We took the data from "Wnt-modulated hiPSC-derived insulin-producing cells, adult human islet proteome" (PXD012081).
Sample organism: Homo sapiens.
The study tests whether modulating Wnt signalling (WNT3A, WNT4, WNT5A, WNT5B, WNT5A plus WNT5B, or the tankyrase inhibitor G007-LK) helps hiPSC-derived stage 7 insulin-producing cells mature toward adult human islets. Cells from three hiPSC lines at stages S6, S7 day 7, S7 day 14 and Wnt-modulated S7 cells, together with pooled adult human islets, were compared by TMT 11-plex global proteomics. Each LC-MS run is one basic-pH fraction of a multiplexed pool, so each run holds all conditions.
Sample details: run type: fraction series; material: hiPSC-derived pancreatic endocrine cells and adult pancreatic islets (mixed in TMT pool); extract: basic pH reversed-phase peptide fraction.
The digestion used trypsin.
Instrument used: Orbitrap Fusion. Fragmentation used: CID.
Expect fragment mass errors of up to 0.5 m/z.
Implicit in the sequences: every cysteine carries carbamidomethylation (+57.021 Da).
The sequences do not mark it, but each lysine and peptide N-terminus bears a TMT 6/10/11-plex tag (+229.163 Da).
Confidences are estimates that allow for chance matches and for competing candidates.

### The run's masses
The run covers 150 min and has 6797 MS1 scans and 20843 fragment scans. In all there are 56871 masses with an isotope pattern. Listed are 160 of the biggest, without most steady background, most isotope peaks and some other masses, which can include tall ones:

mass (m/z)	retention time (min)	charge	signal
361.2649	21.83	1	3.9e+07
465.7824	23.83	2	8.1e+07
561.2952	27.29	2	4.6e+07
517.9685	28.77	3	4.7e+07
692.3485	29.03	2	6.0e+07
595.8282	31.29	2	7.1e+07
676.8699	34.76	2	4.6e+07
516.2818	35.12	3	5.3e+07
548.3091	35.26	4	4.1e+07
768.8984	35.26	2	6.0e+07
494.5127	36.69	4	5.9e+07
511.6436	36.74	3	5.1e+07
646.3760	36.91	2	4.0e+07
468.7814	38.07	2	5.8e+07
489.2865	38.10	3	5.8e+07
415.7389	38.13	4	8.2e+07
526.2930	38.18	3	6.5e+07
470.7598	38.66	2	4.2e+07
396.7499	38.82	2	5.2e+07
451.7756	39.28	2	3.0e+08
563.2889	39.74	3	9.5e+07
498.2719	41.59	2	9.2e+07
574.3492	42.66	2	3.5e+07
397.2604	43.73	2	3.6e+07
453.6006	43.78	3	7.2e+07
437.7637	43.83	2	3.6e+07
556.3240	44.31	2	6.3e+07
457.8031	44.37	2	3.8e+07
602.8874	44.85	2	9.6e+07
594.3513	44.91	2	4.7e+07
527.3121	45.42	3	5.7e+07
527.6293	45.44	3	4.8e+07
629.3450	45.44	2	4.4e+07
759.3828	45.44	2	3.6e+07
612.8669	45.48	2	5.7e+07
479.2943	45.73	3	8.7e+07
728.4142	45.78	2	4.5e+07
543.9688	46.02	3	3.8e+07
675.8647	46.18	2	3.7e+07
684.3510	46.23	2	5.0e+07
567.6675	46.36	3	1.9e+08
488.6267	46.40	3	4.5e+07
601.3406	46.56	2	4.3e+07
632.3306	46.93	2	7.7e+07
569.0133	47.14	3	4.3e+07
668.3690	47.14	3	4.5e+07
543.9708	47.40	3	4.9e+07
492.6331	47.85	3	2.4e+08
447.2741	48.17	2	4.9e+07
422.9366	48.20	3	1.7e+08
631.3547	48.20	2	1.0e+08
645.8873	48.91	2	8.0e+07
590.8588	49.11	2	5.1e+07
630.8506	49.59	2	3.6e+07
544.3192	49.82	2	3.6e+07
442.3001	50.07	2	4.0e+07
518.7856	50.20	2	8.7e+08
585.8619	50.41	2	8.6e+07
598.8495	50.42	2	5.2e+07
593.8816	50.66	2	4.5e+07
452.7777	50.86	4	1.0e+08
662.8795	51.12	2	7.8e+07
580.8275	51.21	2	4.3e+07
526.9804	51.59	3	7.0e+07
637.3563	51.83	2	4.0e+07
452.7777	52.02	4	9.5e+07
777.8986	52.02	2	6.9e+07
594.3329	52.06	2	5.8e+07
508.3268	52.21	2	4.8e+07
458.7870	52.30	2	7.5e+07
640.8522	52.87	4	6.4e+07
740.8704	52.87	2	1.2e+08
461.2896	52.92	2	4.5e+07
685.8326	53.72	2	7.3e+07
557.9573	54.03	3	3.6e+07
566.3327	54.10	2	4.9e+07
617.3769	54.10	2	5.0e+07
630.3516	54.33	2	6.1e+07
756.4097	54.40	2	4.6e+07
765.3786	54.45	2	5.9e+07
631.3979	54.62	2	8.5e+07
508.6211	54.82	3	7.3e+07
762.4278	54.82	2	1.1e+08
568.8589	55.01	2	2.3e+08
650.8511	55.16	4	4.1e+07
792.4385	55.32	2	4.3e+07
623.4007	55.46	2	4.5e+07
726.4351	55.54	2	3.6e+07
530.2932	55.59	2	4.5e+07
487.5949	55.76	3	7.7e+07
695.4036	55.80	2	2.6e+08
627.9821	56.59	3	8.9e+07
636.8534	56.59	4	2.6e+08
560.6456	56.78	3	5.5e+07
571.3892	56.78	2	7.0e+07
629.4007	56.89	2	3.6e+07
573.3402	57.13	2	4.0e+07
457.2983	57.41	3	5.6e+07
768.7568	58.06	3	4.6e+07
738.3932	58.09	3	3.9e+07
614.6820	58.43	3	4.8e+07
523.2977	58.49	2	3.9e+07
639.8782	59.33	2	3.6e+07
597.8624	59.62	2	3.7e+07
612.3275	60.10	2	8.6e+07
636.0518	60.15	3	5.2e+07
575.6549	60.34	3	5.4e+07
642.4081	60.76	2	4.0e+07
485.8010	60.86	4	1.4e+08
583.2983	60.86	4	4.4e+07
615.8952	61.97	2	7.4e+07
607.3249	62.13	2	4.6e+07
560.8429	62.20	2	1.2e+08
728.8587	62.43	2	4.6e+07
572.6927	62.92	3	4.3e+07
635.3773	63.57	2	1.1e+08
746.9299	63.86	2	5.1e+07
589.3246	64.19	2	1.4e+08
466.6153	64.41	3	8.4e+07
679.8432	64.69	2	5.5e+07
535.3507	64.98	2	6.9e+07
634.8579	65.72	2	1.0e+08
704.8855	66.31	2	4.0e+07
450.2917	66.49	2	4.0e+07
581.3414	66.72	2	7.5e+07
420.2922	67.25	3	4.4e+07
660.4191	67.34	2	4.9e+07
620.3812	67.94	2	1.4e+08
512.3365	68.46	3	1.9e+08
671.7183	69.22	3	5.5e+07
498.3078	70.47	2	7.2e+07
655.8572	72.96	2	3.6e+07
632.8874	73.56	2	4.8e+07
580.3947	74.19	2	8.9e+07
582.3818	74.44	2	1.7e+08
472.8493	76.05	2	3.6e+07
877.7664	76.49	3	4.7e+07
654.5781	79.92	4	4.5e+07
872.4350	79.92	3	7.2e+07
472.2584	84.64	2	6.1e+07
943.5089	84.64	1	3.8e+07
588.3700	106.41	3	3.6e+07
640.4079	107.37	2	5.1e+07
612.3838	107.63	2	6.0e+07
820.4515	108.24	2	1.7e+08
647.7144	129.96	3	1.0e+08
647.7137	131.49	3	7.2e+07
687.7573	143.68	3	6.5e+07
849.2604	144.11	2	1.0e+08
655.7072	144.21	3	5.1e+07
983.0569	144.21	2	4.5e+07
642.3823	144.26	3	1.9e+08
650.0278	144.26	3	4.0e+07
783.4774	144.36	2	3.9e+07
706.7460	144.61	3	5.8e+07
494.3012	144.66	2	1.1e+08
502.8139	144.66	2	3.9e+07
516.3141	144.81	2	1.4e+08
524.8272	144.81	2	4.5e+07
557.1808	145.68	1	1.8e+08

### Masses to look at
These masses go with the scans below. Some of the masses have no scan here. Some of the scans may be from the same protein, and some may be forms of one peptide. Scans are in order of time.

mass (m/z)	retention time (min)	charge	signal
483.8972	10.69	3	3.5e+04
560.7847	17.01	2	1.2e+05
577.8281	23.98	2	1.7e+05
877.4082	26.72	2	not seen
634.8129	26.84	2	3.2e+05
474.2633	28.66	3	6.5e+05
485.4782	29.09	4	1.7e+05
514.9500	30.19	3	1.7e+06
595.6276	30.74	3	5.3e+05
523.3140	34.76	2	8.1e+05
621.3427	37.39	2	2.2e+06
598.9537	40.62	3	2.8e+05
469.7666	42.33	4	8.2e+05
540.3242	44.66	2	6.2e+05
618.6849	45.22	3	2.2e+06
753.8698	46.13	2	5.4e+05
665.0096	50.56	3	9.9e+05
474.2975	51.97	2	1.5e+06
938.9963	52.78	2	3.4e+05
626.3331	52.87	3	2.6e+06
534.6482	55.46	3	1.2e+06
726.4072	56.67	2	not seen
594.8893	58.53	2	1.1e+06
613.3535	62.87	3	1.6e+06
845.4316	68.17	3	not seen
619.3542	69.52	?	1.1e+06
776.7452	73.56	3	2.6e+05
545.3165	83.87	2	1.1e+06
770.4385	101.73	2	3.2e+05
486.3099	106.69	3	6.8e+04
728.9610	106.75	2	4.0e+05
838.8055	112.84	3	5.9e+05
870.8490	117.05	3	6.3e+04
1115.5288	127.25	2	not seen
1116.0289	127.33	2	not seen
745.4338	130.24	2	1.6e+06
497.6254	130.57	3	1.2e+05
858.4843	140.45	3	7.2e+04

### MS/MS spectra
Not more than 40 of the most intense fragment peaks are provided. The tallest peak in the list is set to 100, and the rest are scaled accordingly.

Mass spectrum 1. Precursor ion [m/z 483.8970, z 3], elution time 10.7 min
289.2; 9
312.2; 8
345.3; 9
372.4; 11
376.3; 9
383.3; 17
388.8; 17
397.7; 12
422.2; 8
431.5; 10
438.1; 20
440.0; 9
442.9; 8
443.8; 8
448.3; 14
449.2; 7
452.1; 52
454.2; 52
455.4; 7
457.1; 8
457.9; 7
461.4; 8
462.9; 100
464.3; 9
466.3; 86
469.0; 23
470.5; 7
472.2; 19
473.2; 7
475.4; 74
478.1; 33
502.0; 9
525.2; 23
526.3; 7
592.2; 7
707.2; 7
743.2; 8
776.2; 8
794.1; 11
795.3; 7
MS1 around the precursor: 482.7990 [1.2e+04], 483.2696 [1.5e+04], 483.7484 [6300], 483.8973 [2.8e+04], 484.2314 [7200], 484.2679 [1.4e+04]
Candidate sequences: {"NM(+15.99)SESMAAAHR": "99%"}
From: NEDD4 family-interacting protein 2 (NDFIP2, Q9NV92)
What each peak is: y2+ (312.2), y7++ (372.4), y3+ (383.3), b5-H2O++ (388.8), b5++ (397.7), y4+ (454.2), b6++ (462.9), parent-H2O+++ (478.1), y5+ (525.2), y5+ isotope (526.3), b4+ (707.2), y7+ (743.2)

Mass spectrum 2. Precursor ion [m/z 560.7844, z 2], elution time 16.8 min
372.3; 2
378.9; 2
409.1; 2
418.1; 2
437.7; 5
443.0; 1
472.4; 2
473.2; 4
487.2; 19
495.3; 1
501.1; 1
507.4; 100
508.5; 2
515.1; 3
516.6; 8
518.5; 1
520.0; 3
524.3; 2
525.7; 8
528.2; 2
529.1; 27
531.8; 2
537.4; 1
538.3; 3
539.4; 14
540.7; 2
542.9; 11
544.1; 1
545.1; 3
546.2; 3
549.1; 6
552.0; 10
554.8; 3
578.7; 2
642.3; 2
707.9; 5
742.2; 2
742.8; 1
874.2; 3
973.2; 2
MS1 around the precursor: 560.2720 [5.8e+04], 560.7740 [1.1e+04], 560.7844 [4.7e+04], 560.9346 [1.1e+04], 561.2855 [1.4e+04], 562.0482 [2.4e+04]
Candidate sequences: unassigned

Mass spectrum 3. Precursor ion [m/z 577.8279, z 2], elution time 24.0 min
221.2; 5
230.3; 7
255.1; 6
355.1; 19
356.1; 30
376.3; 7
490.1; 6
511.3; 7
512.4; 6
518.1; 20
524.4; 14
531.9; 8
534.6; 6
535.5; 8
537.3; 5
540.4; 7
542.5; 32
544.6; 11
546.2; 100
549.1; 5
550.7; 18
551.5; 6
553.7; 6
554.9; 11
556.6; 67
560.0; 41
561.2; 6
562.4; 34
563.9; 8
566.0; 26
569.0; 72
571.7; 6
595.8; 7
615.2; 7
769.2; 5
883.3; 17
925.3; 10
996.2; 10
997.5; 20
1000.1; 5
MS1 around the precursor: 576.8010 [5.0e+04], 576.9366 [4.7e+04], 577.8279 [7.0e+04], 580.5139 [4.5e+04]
Candidate sequences: {"VGAAVSEHR": "40%", "PNVSAANPR": "15%", "anything else": "45%"}
From: Arylsulfatase D (ARSD, P51689), if the peptide is right
What each peak is, assuming the first: parent-H2O++ (569.0)

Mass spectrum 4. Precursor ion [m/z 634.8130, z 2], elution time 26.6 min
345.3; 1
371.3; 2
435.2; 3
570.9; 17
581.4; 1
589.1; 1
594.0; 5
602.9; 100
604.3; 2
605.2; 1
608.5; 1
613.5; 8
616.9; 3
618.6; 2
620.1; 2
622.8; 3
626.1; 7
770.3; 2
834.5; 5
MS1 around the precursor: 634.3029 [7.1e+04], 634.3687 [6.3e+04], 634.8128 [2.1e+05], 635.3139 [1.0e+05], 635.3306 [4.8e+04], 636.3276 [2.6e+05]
Candidate sequences: {"DQM(+15.99)VDIM(+15.99)R": "90%"}
From: Serine-protein kinase ATM (ATM, Q13315)
What each peak is: y3+ (435.2), parent-H2O++ (626.1), b5+ (834.5)

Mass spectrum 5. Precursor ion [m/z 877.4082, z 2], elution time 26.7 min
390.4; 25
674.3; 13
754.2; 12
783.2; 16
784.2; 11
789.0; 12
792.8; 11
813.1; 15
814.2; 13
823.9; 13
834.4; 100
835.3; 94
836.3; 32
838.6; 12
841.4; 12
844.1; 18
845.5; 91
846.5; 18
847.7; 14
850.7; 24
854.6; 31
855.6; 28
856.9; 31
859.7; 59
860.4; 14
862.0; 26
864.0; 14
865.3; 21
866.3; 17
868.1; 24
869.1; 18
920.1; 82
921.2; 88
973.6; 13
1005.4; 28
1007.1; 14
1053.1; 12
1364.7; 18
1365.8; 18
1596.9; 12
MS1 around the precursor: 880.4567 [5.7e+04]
Candidate sequences: {"CPTCGDPCNSK": "60%", "anything else": "40%"}
From: Integrin beta-6 (ITGB6, P18564), if the peptide is right
What each peak is: b1+ (390.4), y5+ (834.4), b6+ (920.1), y10+ (1364.7), y10+ isotope (1365.8)

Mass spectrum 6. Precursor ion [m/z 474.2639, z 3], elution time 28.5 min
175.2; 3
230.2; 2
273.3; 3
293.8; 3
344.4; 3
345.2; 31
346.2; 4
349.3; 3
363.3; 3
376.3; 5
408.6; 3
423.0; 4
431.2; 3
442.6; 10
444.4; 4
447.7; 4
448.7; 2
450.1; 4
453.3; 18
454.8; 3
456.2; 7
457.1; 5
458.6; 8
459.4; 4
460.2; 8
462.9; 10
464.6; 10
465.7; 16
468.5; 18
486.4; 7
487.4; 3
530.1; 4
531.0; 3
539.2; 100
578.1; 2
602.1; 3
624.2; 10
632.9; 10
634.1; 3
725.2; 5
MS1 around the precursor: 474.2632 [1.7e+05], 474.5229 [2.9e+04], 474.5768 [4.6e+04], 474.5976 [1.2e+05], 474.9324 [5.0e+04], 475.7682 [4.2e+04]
Candidate sequences: {"DPYSSRPLTR": "85%", "anything else": "15%"}
From: Procollagen galactosyltransferase 2 (COLGALT2, Q8IYK4)
What each peak is: y1+ (175.2), b1+ (345.2), y4+ (486.4), y4+ isotope (487.4), y9++ (539.2), b9++ (624.2)

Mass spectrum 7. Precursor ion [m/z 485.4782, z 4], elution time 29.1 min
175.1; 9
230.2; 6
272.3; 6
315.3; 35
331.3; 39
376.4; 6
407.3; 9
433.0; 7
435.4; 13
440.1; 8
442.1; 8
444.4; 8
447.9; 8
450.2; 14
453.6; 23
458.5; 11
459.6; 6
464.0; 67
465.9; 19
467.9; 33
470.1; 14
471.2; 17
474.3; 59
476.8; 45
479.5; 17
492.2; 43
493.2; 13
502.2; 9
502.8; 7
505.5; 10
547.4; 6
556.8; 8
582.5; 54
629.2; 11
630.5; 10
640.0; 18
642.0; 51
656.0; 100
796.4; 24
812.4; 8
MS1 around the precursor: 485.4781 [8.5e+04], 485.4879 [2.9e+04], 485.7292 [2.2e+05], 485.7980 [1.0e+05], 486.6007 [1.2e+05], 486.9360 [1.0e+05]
Candidate sequences: {"RCDTCSPGFHGYPR": "99%"}
From: Laminin subunit alpha-5 (LAMA5, O15230)
What each peak is: y1+ (175.1), y2+ (272.3), y5++ (315.3), b3++ (331.3), y3+ (435.4), y8++ (465.9), y4-H2O+ (474.3), y4+ (492.2), y4+ isotope (493.2), b6++ (505.5), b12+++ (556.8), b8++ (582.5), y5+ (629.2), y11++ (640.0), b9++ (656.0)

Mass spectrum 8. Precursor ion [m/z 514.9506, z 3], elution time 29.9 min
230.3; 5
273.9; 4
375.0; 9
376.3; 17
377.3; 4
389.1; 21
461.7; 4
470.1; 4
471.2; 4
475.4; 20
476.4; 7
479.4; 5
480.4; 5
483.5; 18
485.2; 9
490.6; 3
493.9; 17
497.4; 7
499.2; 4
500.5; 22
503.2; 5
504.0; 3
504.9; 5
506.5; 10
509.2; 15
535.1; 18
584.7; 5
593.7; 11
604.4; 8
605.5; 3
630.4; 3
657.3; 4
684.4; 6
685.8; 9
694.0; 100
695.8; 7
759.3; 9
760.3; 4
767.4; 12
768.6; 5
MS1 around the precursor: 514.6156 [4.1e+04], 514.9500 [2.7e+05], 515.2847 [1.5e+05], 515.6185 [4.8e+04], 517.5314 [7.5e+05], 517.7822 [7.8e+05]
Candidate sequences: {"CRTEYEVK": "99%"}
From: Polyadenylate-binding protein-interacting protein 1 (PAIP1, Q9H074)
What each peak is: y1+ (376.3), y1+ isotope (377.3), b4++ (389.1), y2+ (475.4), y2+ isotope (476.4), y6++ (499.2), parent-H2O+++ (509.2), b6++ (535.1), y3+ (604.4), y3+ isotope (605.5), b3-NH3+ (630.4), y4+ (767.4), y4+ isotope (768.6)

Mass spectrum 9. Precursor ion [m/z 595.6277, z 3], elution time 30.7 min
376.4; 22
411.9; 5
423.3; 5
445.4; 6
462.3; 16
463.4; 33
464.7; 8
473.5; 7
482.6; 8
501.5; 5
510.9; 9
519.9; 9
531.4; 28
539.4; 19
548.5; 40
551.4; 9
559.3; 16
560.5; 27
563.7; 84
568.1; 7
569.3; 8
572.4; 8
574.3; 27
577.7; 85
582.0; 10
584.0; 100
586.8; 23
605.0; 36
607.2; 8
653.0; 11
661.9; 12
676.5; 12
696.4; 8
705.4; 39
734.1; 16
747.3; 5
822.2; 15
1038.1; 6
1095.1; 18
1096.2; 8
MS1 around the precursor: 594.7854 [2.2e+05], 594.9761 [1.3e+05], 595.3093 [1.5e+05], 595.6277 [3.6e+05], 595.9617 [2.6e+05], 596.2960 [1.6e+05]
Candidate sequences: {"GCCSQTDGLNSK": "99%"}
From: Serine-protein kinase ATM (ATM, Q13315)
What each peak is: y1+ (376.4), b5++ (411.9), y2-H2O+ (445.4), b6++ (462.3), y2+ (463.4), y7-H2O++ (473.5), y7++ (482.6), b7-H2O++ (510.9), b7++ (519.9), b8-H2O++ (539.4), b8++ (548.5), y3-H2O+ (559.3), y3-NH3+ (560.5), y3+ (577.7), b9++ (605.0), b3+ (607.2), b10-H2O++ (653.0), b10++ (661.9), b11-H2O++ (696.4), b11++ (705.4), y5+ (747.3), b5+ (822.2)

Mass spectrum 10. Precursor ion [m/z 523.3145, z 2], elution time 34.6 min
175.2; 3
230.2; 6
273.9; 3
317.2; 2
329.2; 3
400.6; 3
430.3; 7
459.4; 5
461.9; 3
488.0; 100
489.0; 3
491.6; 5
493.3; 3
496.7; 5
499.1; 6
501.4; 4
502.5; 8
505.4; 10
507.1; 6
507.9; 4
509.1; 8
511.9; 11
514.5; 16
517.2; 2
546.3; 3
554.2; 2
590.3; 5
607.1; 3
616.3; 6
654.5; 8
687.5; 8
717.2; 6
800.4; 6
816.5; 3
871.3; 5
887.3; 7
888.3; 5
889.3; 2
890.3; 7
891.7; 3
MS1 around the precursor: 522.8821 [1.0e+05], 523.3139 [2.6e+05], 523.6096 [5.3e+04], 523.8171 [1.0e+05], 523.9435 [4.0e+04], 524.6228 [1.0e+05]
Candidate sequences: {"VASEALAR": "98%"}
From: Inositol polyphosphate 1-phosphatase (INPP1, P49441)
What each peak is: y1+ (175.2), b1+ (329.2), y4+ (430.3), a3+ (459.4), parent-H2O++ (514.5), b4+ (616.3), b5+ (687.5), y7+ (717.2), b6+ (800.4)

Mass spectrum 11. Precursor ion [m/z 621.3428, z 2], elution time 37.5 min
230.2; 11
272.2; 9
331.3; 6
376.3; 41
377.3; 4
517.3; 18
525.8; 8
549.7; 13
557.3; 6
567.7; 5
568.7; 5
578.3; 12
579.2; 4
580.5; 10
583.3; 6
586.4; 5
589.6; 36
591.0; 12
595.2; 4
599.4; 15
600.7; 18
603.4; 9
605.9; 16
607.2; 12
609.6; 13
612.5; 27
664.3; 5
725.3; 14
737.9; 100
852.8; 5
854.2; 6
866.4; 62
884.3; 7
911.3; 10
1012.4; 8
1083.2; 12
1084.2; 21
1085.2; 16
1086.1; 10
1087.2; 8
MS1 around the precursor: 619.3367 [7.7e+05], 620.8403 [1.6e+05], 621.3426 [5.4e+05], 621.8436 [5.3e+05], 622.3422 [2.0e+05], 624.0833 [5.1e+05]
Candidate sequences: {"TGEFSDK": "99%"}
From: Tripartite motif-containing protein 26 (TRIM26, Q12899)
What each peak is: b1+ (331.3), y1+ (376.3), y1+ isotope (377.3), b3+ (517.3), y3+ (578.3), y3+ isotope (579.2), parent-H2O++ (612.5), b4+ (664.3), y4+ (725.3), b6+ (866.4), y6+ (911.3)

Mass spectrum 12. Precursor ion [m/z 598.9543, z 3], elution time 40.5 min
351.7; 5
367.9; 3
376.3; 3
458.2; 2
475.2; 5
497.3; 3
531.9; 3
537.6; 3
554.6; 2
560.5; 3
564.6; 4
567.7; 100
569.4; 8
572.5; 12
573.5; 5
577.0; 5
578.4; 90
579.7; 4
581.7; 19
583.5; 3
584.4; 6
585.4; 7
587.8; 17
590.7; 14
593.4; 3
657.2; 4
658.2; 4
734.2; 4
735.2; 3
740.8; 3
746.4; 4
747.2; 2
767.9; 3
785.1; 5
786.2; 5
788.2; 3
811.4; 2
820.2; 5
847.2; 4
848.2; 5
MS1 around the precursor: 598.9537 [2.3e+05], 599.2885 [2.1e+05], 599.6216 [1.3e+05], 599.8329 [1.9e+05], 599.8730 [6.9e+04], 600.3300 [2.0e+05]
Candidate sequences: {"EVEM(+15.99)LYQCQGHR": "90%"}
From: MAP kinase-interacting serine/threonine-protein kinase 2 (MKNK2, Q9HBH9)
What each peak is: b2+ (458.2), y5+ (657.2), b4+ (734.2), y6+ (785.1), b5+ (847.2)

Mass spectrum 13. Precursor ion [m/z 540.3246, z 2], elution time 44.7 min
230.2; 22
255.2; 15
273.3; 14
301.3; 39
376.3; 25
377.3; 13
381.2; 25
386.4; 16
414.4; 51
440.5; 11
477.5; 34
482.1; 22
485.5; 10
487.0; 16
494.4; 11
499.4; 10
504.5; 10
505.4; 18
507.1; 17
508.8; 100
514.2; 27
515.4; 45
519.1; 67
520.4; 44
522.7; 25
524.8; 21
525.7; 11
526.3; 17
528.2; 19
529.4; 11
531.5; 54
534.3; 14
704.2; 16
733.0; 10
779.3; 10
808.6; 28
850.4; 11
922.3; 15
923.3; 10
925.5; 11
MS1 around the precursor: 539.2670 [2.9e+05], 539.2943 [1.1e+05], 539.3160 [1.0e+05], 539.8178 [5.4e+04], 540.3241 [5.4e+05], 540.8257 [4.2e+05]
Candidate sequences: {"ALEPPAPR": "98%"}
From: Ubiquitin carboxyl-terminal hydrolase 40 (USP40, Q9NVE5)
What each peak is: y2-NH3+ (255.2), a1+ (273.3), b1+ (301.3), a2+ (386.4), b2+ (414.4), y4+ (440.5), a3+ (515.4), parent-H2O++ (531.5), y7+ (779.3), b6+ (808.6)

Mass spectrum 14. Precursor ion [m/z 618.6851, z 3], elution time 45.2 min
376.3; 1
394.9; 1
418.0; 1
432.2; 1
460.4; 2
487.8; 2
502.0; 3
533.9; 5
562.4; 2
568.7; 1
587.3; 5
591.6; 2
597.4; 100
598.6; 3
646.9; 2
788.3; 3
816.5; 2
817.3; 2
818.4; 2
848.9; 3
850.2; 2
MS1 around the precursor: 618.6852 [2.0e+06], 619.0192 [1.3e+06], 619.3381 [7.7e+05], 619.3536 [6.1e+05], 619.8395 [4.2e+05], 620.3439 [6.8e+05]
Candidate sequences: {"KQFGM(+15.99)PEGEK": "90%"}
From: TBC1 domain family member 9B (TBC1D9B, Q66K14)
What each peak is: b5++ (533.9), y3+ (562.4), b1+ (587.3), y5+ (788.3)

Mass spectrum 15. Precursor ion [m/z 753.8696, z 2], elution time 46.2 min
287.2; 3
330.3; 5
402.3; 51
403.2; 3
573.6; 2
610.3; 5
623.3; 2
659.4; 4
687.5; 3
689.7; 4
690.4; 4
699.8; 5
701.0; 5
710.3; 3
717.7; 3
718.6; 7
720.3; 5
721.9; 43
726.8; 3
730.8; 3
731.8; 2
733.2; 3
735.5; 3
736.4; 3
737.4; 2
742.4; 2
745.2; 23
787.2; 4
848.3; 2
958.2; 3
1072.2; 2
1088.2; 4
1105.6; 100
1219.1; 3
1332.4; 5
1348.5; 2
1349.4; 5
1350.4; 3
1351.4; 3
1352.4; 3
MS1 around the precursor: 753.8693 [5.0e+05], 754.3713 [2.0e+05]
Candidate sequences: {"GDPCQGNNFLR": "99%"}
From: PAN2-PAN3 deadenylation complex catalytic subunit PAN2 (PAN2, Q504Q3)
What each peak is: b1+ (287.2), b2+ (402.3), b2+ isotope (403.2), b4+ (659.4), y6+ (720.3), b5+ (787.2), y7+ (848.3), y9+ (1105.6), b10+ (1332.4)

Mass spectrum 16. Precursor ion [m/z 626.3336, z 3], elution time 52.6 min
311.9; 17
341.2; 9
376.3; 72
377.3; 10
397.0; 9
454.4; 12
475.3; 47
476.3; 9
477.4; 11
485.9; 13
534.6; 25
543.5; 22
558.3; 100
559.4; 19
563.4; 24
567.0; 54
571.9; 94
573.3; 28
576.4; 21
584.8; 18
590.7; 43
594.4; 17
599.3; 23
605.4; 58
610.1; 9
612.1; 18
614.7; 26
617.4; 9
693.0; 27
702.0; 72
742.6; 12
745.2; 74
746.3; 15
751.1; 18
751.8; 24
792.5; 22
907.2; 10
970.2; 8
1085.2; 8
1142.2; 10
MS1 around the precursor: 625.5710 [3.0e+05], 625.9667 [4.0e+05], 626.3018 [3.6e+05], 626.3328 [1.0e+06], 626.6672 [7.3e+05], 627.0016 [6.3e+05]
Candidate sequences: {"ASQDNPQDGIM(+15.99)VK": "99%"}
From: Serine-protein kinase ATM (ATM, Q13315)
What each peak is: y3++ (311.9), y1+ (376.3), y1+ isotope (377.3), y5++ (397.0), y6++ (454.4), y2+ (475.3), y2+ isotope (476.3), b7++ (485.9), b8++ (543.5), y8++ (567.0), b9++ (571.9), b11-H2O++ (693.0), b11++ (702.0), b12-H2O++ (742.6), b5+ or y11++ (745.2), b12++ (751.8), y5+ (792.5)

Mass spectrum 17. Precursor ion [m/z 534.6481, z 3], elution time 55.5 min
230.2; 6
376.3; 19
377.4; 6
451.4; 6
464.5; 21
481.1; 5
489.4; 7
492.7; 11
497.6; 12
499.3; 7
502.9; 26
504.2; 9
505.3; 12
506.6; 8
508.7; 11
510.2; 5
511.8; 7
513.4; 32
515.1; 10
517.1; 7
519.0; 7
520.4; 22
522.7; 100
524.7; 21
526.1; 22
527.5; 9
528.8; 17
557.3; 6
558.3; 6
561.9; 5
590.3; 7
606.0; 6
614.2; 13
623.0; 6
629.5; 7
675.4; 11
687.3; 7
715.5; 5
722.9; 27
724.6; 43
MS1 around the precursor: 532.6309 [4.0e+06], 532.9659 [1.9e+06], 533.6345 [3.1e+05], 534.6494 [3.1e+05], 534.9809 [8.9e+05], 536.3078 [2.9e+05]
Candidate sequences: {"DRISPEGLEK": "99%"}
From: Telomerase-binding protein EST1A (SMG6, Q86US8)
What each peak is: y1+ (376.3), y1+ isotope (377.4), y6++ (451.4), b6++ (464.5), b7++ (492.7), y2+ (505.3), parent-H2O+++ (528.8), b9++ or b3+ (614.2), y9++ (629.5), y4+ (675.4)

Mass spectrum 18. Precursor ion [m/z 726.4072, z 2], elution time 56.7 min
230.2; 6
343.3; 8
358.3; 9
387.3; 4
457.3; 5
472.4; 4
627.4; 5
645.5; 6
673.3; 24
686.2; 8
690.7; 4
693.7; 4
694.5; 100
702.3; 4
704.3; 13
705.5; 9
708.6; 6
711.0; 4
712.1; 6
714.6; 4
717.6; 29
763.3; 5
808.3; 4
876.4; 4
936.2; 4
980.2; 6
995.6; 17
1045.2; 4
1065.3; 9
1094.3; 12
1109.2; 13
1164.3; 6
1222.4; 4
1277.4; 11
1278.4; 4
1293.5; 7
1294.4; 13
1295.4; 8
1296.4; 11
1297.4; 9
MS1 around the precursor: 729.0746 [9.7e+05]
Candidate sequences: {"QVSTYQEVIR": "99%"}
From: Epsilon-sarcoglycan (SGCE, O43556)
What each peak is: b1+ (358.3), y3+ (387.3), b2+ (457.3), b5+ (808.3), b6+ (936.2), y8+ (995.6), b7+ (1065.3), y9+ (1094.3), b8+ (1164.3), b9+ (1277.4), b9+ isotope (1278.4)

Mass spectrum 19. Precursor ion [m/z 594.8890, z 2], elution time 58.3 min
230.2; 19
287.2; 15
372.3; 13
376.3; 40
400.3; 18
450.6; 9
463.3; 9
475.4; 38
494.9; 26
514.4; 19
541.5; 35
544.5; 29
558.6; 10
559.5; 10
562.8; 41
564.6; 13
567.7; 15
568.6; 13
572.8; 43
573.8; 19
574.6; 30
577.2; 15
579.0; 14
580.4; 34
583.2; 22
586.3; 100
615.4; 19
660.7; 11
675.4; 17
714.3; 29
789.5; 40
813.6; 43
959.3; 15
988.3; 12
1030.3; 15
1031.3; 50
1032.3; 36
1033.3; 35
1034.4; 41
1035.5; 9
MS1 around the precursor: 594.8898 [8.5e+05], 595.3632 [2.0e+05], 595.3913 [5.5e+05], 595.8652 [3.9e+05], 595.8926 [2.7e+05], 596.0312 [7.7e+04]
Candidate sequences: {"GINTVVK": "99%"}
From: Low-density lipoprotein receptor-related protein 2 (LRP2, P98164)
What each peak is: b1+ (287.2), a2+ (372.3), y1+ (376.3), b2+ (400.3), y2+ (475.4), b3+ (514.4), y3+ (574.6), parent-H2O++ (586.3), b4+ (615.4), b5+ (714.3), y5+ (789.5), b6+ (813.6)

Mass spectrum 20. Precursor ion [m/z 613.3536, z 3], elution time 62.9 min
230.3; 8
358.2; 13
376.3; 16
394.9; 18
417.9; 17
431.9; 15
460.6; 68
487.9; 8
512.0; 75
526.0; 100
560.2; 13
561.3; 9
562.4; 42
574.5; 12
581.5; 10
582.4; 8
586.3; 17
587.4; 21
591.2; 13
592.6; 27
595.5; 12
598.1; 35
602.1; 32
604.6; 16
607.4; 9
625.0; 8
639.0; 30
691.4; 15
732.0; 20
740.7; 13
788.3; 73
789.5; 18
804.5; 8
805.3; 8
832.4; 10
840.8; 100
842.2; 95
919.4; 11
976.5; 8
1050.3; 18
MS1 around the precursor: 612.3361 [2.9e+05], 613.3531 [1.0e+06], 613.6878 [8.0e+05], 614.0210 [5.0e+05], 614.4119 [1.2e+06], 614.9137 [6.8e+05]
Relative to scan 14, the neutral mass is about 15.99 Da lighter. Recurring here: that scan's b1+, y3+ and y5+. Shifted by that mass, divided by the ion's charge: that scan's b5++ to 526.0.
Candidate sequences: {"KQFGMPEGEK": "99%"}
From: TBC1 domain family member 9B (TBC1D9B, Q66K14)
What each peak is: b2++ or y1-H2O+ (358.2), y1+ (376.3), y5++ (394.9), b3++ (431.9), y6++ or b4++ (460.6), b5++ (526.0), y3+ (562.4), b6++ (574.5), b1+ (587.4), parent-H2O+++ (607.4), b7++ (639.0), y4+ (691.4), b9++ (732.0), y5+ (788.3), y5+ isotope (789.5), y6+ or b4+ (919.4), y7+ (976.5)

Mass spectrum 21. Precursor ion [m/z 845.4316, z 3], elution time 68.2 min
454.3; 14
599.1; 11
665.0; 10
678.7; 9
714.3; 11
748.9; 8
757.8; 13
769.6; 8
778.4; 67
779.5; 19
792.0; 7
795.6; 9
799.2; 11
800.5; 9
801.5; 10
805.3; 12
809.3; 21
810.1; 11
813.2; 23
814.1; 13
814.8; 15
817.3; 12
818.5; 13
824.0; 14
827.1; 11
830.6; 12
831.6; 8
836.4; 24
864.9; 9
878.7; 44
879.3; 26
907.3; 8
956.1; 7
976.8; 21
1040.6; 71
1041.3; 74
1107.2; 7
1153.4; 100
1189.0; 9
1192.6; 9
Candidate sequences: {"GRPGLCTPQCASLEPGPPAPSR": "90%"}
From: Peroxisomal leader peptide-processing protease (TYSND1, Q2T9J0)
What each peak is: y9++ (454.3), b9++ (599.1), b11++ (714.3), b12-H2O++ (748.9), b12++ (757.8), y8+ (778.4), y8+ isotope (779.5), b13++ (814.8), y16-H2O++ (824.0), b14++ (878.7), y9+ (907.3), b16++ (956.1), a8+ (1040.6)

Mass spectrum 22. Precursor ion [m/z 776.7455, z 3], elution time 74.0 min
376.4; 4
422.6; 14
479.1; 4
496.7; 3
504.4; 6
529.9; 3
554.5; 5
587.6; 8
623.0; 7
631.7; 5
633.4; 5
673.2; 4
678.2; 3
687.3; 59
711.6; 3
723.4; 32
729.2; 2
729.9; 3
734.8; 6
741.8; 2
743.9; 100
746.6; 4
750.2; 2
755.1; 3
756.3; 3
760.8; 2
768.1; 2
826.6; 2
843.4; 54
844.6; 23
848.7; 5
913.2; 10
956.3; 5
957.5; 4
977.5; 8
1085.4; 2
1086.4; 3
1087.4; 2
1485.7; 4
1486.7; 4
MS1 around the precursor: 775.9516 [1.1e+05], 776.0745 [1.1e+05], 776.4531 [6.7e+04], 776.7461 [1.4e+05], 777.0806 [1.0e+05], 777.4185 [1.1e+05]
Candidate sequences: {"HSQSM(+15.99)IEDAQLPLEQK": "99%"}
From: Ras GTPase-activating-like protein IQGAP2 (IQGAP2, Q13576)
What each peak is: y1+ (376.4), y5++ (422.6), y6++ (479.1), y2+ (504.4), b7++ (529.9), b8++ (587.6), b9++ (623.0), y3+ (633.4), b10++ (687.3), y4+ (746.6), y5+ (843.4), b13++ (848.7), b14++ (913.2), b15++ (977.5), b11+ (1485.7), b11+ isotope (1486.7)

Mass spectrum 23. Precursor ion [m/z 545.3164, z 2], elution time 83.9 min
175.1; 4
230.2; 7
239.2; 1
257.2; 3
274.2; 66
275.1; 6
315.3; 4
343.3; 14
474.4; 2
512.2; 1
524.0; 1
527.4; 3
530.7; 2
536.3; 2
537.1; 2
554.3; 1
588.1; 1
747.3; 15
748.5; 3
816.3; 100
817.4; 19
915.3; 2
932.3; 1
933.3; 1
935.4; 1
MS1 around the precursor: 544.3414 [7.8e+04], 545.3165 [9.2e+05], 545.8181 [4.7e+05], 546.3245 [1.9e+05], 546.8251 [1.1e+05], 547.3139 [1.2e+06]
Candidate sequences: {"IPNFDVR": "95%"}
From: DNA topoisomerase 2-alpha (TOP2A, P11388)
What each peak is: y1+ (175.1), y2-NH3+ (257.2), y2+ (274.2), a1+ (315.3), b1+ (343.3), b3+ (554.3), y6+ (747.3), y6+ isotope (748.5), b5+ (816.3), b5+ isotope (817.4)

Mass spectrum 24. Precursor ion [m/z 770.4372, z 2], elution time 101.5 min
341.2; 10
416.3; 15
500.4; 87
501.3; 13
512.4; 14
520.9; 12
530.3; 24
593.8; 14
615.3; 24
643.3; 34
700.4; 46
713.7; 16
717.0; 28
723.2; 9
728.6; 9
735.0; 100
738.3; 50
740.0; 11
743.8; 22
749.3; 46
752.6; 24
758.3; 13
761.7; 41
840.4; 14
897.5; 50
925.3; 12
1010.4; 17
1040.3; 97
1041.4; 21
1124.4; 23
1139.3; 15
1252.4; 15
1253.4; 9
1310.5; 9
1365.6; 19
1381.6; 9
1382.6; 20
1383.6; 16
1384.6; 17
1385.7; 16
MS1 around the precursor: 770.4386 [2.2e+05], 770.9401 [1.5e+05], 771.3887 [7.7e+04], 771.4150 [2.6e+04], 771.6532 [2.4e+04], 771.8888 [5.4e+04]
Candidate sequences: {"GENLGPQDVLLR": "99%"}
From: Ubiquitin carboxyl-terminal hydrolase 40 (USP40, Q9NVE5)
What each peak is: b2+ (416.3), y4+ (500.4), y4+ isotope (501.3), b3-H2O+ (512.4), b3+ (530.3), y5+ (615.3), b4+ (643.3), b5+ (700.4), parent-H2O++ (761.7), y7+ (840.4), y8+ (897.5), b7+ (925.3), y9+ (1010.4), b8+ (1040.3), b8+ isotope (1041.4), y10+ (1124.4), b10+ (1252.4), b10+ isotope (1253.4), b11+ (1365.6)

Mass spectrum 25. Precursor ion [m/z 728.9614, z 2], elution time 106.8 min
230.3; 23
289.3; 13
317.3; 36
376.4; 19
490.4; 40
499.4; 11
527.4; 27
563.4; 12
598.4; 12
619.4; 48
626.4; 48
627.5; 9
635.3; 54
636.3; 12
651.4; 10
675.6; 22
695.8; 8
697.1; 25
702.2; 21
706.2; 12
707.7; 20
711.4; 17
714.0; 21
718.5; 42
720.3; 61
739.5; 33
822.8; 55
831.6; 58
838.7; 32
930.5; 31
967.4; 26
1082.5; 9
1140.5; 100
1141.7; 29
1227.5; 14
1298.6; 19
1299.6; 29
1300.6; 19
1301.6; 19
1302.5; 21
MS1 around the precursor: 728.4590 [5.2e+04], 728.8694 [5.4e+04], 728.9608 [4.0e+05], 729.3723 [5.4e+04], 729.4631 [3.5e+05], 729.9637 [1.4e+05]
Candidate sequences: {"SPIVLVENK": "99%"}
From: Protein prenyltransferase alpha subunit repeat-containing protein 1 (PTAR1, Q7Z6K3)
What each peak is: a1+ (289.3), b1+ (317.3), y1+ (376.4), y2+ (490.4), a3+ (499.4), b3+ (527.4), a4+ (598.4), y3+ (619.4), b4+ (626.4), b4+ isotope (627.5), y4+ (718.5), parent-H2O++ (720.3), b5+ (739.5), y5+ (831.6), b6+ (838.7), y6+ (930.5), y8+ (1140.5), y8+ isotope (1141.7)

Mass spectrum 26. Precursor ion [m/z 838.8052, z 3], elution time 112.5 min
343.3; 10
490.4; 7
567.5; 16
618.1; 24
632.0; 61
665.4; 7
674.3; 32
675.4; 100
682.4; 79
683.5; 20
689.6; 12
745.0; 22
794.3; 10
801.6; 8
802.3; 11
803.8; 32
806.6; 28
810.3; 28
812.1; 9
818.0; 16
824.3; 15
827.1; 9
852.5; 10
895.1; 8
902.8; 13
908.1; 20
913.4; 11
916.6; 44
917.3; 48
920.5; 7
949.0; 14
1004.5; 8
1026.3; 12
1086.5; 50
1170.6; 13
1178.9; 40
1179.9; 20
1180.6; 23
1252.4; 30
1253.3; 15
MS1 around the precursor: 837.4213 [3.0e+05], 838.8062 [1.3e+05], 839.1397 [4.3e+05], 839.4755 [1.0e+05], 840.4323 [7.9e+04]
Candidate sequences: {"IFQASKEPENTEPPTVIR": "99%"}
From: Low-density lipoprotein receptor-related protein 2 (LRP2, P98164)
What each peak is: b1+ (343.3), b2+ (490.4), b6++ (567.5), b3+ (618.1), b7++ (632.0), y6-NH3+ (665.4), y6+ (682.4), y6+ isotope (683.5), b9++ (745.0), y7-NH3+ (794.3), b10++ (802.3), b11++ (852.5), y8-NH3+ (895.1), y14++ (913.4), b12++ (917.3), y15++ (949.0), y9+ (1026.3), y17++ (1086.5), b17++ (1170.6), y11+ (1252.4), y11+ isotope (1253.3)

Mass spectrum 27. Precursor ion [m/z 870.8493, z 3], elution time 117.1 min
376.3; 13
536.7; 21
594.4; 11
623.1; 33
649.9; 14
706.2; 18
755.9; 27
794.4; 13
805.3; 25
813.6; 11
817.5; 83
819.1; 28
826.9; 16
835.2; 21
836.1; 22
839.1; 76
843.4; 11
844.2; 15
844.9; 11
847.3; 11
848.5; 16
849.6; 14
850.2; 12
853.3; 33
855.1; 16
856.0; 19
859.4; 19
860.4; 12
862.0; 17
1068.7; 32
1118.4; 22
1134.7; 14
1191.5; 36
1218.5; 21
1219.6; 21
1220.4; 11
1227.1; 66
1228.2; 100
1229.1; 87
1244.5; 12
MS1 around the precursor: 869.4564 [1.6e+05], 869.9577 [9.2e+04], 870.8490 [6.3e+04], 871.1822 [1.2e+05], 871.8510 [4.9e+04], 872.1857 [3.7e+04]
Candidate sequences: {"LKEENFFGPKEEVK": "99%"}
From: Insulin-like growth factor 2 mRNA-binding protein 1 (IGF2BP1, Q9NZI8)
What each peak is: y1+ (376.3), y6++ (594.4), y7++ (623.1), y10++ (826.9), b12++ (1068.7), b13++ (1118.4), y13++ (1134.7)

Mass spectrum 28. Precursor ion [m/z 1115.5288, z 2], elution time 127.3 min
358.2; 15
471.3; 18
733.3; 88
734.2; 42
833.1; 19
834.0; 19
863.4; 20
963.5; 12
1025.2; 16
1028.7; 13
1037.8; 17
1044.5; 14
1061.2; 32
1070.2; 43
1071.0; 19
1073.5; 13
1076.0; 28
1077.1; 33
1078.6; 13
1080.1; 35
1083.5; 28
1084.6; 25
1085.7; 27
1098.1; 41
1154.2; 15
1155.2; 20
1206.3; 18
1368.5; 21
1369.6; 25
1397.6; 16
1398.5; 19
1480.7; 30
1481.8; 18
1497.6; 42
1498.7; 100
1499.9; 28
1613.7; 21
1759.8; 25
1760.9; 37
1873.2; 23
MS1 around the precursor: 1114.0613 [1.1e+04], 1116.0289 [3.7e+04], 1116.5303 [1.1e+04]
Candidate sequences: {"QIFDEYENETFLCHR": "99%"}
From: MOB-like protein phocein (MOB4, Q9Y3A3)
What each peak is: b1+ (358.2), b2+ (471.3), b4+ (733.3), b4+ isotope (734.2), y6+ (833.1), b6+ (1025.2), b14++ (1028.7), y10+ (1368.5), a9+ (1369.6), b9+ (1397.6), b10-H2O+ or y11-NH3+ (1480.7), y11+ (1497.6), b10+ (1498.7), b10+ isotope (1499.9), y13+ (1759.8)

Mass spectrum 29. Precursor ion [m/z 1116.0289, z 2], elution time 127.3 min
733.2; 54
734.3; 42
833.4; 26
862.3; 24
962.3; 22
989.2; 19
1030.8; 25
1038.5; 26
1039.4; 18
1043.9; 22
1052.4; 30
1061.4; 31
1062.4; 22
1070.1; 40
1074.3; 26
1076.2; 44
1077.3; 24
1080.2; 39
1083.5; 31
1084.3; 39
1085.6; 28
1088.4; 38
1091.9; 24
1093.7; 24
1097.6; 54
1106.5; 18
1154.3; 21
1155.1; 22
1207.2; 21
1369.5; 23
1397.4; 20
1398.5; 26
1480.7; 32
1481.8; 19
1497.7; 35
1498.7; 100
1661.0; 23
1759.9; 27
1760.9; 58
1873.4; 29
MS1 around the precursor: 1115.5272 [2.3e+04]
Candidate sequences: {"QIFDEYENETFLCHR via the M+1 peak": "98%"}
From: MOB-like protein phocein (MOB4, Q9Y3A3)
What each peak is: b4+ (733.2), y6+ (833.4), b5+ (862.3), y7+ (962.3), y8+ (1076.2), y8+ isotope (1077.3), parent-H2O++ (1106.5), b7+ (1154.3), b9+ (1397.4), y11+ (1497.7), b10+ (1498.7), y13+ (1759.9)

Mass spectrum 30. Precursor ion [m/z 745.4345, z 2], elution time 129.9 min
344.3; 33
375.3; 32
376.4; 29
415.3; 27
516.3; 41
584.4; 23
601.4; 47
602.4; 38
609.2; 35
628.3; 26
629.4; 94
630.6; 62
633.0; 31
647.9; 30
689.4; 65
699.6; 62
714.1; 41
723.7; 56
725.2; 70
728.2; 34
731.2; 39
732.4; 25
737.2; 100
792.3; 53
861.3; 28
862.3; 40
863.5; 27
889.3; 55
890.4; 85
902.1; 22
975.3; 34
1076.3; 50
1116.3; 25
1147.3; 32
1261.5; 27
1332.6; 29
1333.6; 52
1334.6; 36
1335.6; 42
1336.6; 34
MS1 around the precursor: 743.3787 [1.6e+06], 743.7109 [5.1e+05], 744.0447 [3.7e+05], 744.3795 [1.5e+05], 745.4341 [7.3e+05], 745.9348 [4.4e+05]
Candidate sequences: {"NATLLFPESIR": "99%"}
From: TBC1 domain family member 9B (TBC1D9B, Q66K14)
What each peak is: b1+ (344.3), y3+ (375.3), b2+ (415.3), b3+ (516.3), y5-NH3+ (584.4), y5+ (601.4), b4+ (629.4)

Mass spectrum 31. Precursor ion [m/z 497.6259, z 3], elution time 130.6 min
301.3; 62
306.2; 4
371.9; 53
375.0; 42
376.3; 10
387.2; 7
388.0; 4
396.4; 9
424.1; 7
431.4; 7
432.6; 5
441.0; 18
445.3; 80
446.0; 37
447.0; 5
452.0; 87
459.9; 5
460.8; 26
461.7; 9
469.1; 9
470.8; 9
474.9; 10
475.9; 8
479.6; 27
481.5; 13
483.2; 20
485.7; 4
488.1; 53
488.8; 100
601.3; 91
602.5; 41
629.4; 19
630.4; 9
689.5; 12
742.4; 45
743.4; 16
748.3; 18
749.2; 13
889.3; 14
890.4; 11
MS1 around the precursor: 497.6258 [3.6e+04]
Candidate sequences: {"ASLQLPM(+15.99)EK": "40%", "NATLLFPESIR via the M+1 peak": "15%", "anything else": "45%"}
What each peak is, assuming the first: b1+ (301.3), b4-H2O++ (306.2), b5++ (371.9), y4++ (375.0), y1+ (376.3), b3-H2O+ (483.2), b4+ (629.4), b4+ isotope (630.4), b5+ (742.4), b5+ isotope (743.4)

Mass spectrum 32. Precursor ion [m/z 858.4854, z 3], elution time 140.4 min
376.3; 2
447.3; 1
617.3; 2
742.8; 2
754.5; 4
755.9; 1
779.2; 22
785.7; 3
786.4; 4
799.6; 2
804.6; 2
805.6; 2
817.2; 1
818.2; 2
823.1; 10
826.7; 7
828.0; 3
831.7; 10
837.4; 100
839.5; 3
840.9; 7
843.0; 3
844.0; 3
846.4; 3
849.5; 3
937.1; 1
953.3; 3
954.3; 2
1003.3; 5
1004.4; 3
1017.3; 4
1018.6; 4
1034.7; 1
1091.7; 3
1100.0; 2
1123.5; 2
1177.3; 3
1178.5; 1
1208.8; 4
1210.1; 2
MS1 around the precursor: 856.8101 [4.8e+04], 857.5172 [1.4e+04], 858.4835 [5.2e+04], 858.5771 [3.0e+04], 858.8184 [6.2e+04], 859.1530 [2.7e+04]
Candidate sequences: {"VIM(+15.99)IVTDGRPQDSVAEVAAK": "90%"}
From: Matrilin-2 (MATN2, O00339)
What each peak is: y1+ (376.3), y13++ (779.2)

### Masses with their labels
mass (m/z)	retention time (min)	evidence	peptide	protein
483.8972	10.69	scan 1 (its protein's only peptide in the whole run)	NM(+15.99)SESMAAAHR	NDFIP2 (rests on one peptide)
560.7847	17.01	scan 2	unknown	-
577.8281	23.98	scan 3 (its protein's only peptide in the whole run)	VGAAVSEHR (only a guess)	ARSD, if the peptide is right (rests on one peptide)
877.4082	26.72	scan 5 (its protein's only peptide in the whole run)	CPTCGDPCNSK (uncertain)	ITGB6, if the peptide is right (rests on one peptide)
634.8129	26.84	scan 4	DQM(+15.99)VDIM(+15.99)R	ATM
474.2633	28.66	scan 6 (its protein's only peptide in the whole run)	DPYSSRPLTR	COLGALT2 (rests on one peptide)
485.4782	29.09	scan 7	RCDTCSPGFHGYPR	LAMA5
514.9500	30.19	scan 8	CRTEYEVK	PAIP1
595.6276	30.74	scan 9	GCCSQTDGLNSK	ATM
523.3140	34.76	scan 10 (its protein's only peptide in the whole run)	VASEALAR	INPP1 (rests on one peptide)
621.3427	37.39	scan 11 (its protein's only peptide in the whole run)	TGEFSDK	TRIM26 (rests on one peptide)
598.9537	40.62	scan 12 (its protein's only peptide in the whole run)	EVEM(+15.99)LYQCQGHR	MKNK2 (rests on one peptide)
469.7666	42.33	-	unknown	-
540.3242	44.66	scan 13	ALEPPAPR	USP40
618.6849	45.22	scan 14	KQFGM(+15.99)PEGEK	TBC1D9B
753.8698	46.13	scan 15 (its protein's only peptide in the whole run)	GDPCQGNNFLR	PAN2 (rests on one peptide)
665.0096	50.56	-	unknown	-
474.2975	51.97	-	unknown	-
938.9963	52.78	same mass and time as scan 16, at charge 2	ASQDNPQDGIM(+15.99)VK	ATM
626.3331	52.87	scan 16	ASQDNPQDGIM(+15.99)VK	ATM
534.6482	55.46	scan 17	DRISPEGLEK	SMG6
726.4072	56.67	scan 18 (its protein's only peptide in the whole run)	QVSTYQEVIR	SGCE (rests on one peptide)
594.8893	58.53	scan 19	GINTVVK	LRP2
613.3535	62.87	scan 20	KQFGMPEGEK	TBC1D9B
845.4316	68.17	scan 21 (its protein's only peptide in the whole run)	GRPGLCTPQCASLEPGPPAPSR	TYSND1 (rests on one peptide)
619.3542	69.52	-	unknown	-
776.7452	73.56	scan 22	HSQSM(+15.99)IEDAQLPLEQK	IQGAP2
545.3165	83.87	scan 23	IPNFDVR	TOP2A
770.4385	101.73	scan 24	GENLGPQDVLLR	USP40
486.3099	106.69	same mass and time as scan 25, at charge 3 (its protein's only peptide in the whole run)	SPIVLVENK	PTAR1 (rests on one peptide)
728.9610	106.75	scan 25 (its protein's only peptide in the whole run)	SPIVLVENK	PTAR1 (rests on one peptide)
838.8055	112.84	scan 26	IFQASKEPENTEPPTVIR	LRP2
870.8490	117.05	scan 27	LKEENFFGPKEEVK	IGF2BP1
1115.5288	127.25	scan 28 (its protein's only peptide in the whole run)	QIFDEYENETFLCHR	MOB4 (rests on one peptide)
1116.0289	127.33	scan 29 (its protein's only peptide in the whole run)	QIFDEYENETFLCHR via the M+1 peak	MOB4 (rests on one peptide)
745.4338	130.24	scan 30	NATLLFPESIR	TBC1D9B
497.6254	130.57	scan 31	ASLQLPM(+15.99)EK (only a guess)	-
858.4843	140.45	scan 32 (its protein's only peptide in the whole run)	VIM(+15.99)IVTDGRPQDSVAEVAAK	MATN2 (rests on one peptide)

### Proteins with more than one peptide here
- Scans 4, 9 and 16: 3 peptides of Serine-protein kinase ATM (ATM, Q13315). These scans cover residues 197-208 and 1626-1646 of its 3056 residues.
- Scans 13 and 24: 2 peptides of Ubiquitin carboxyl-terminal hydrolase 40 (USP40, Q9NVE5). These scans cover residues 28-35 and 1061-1072 of its 1235 residues.
- Scans 14, 20 and 30: 2 peptides of TBC1 domain family member 9B (TBC1D9B, Q66K14). These scans cover residues 146-155 and 208-218 of its 1250 residues.
- Scans 19 and 26: 2 peptides of Low-density lipoprotein receptor-related protein 2 (LRP2, P98164). These scans cover residues 2300-2317 and 2639-2645 of its 4655 residues.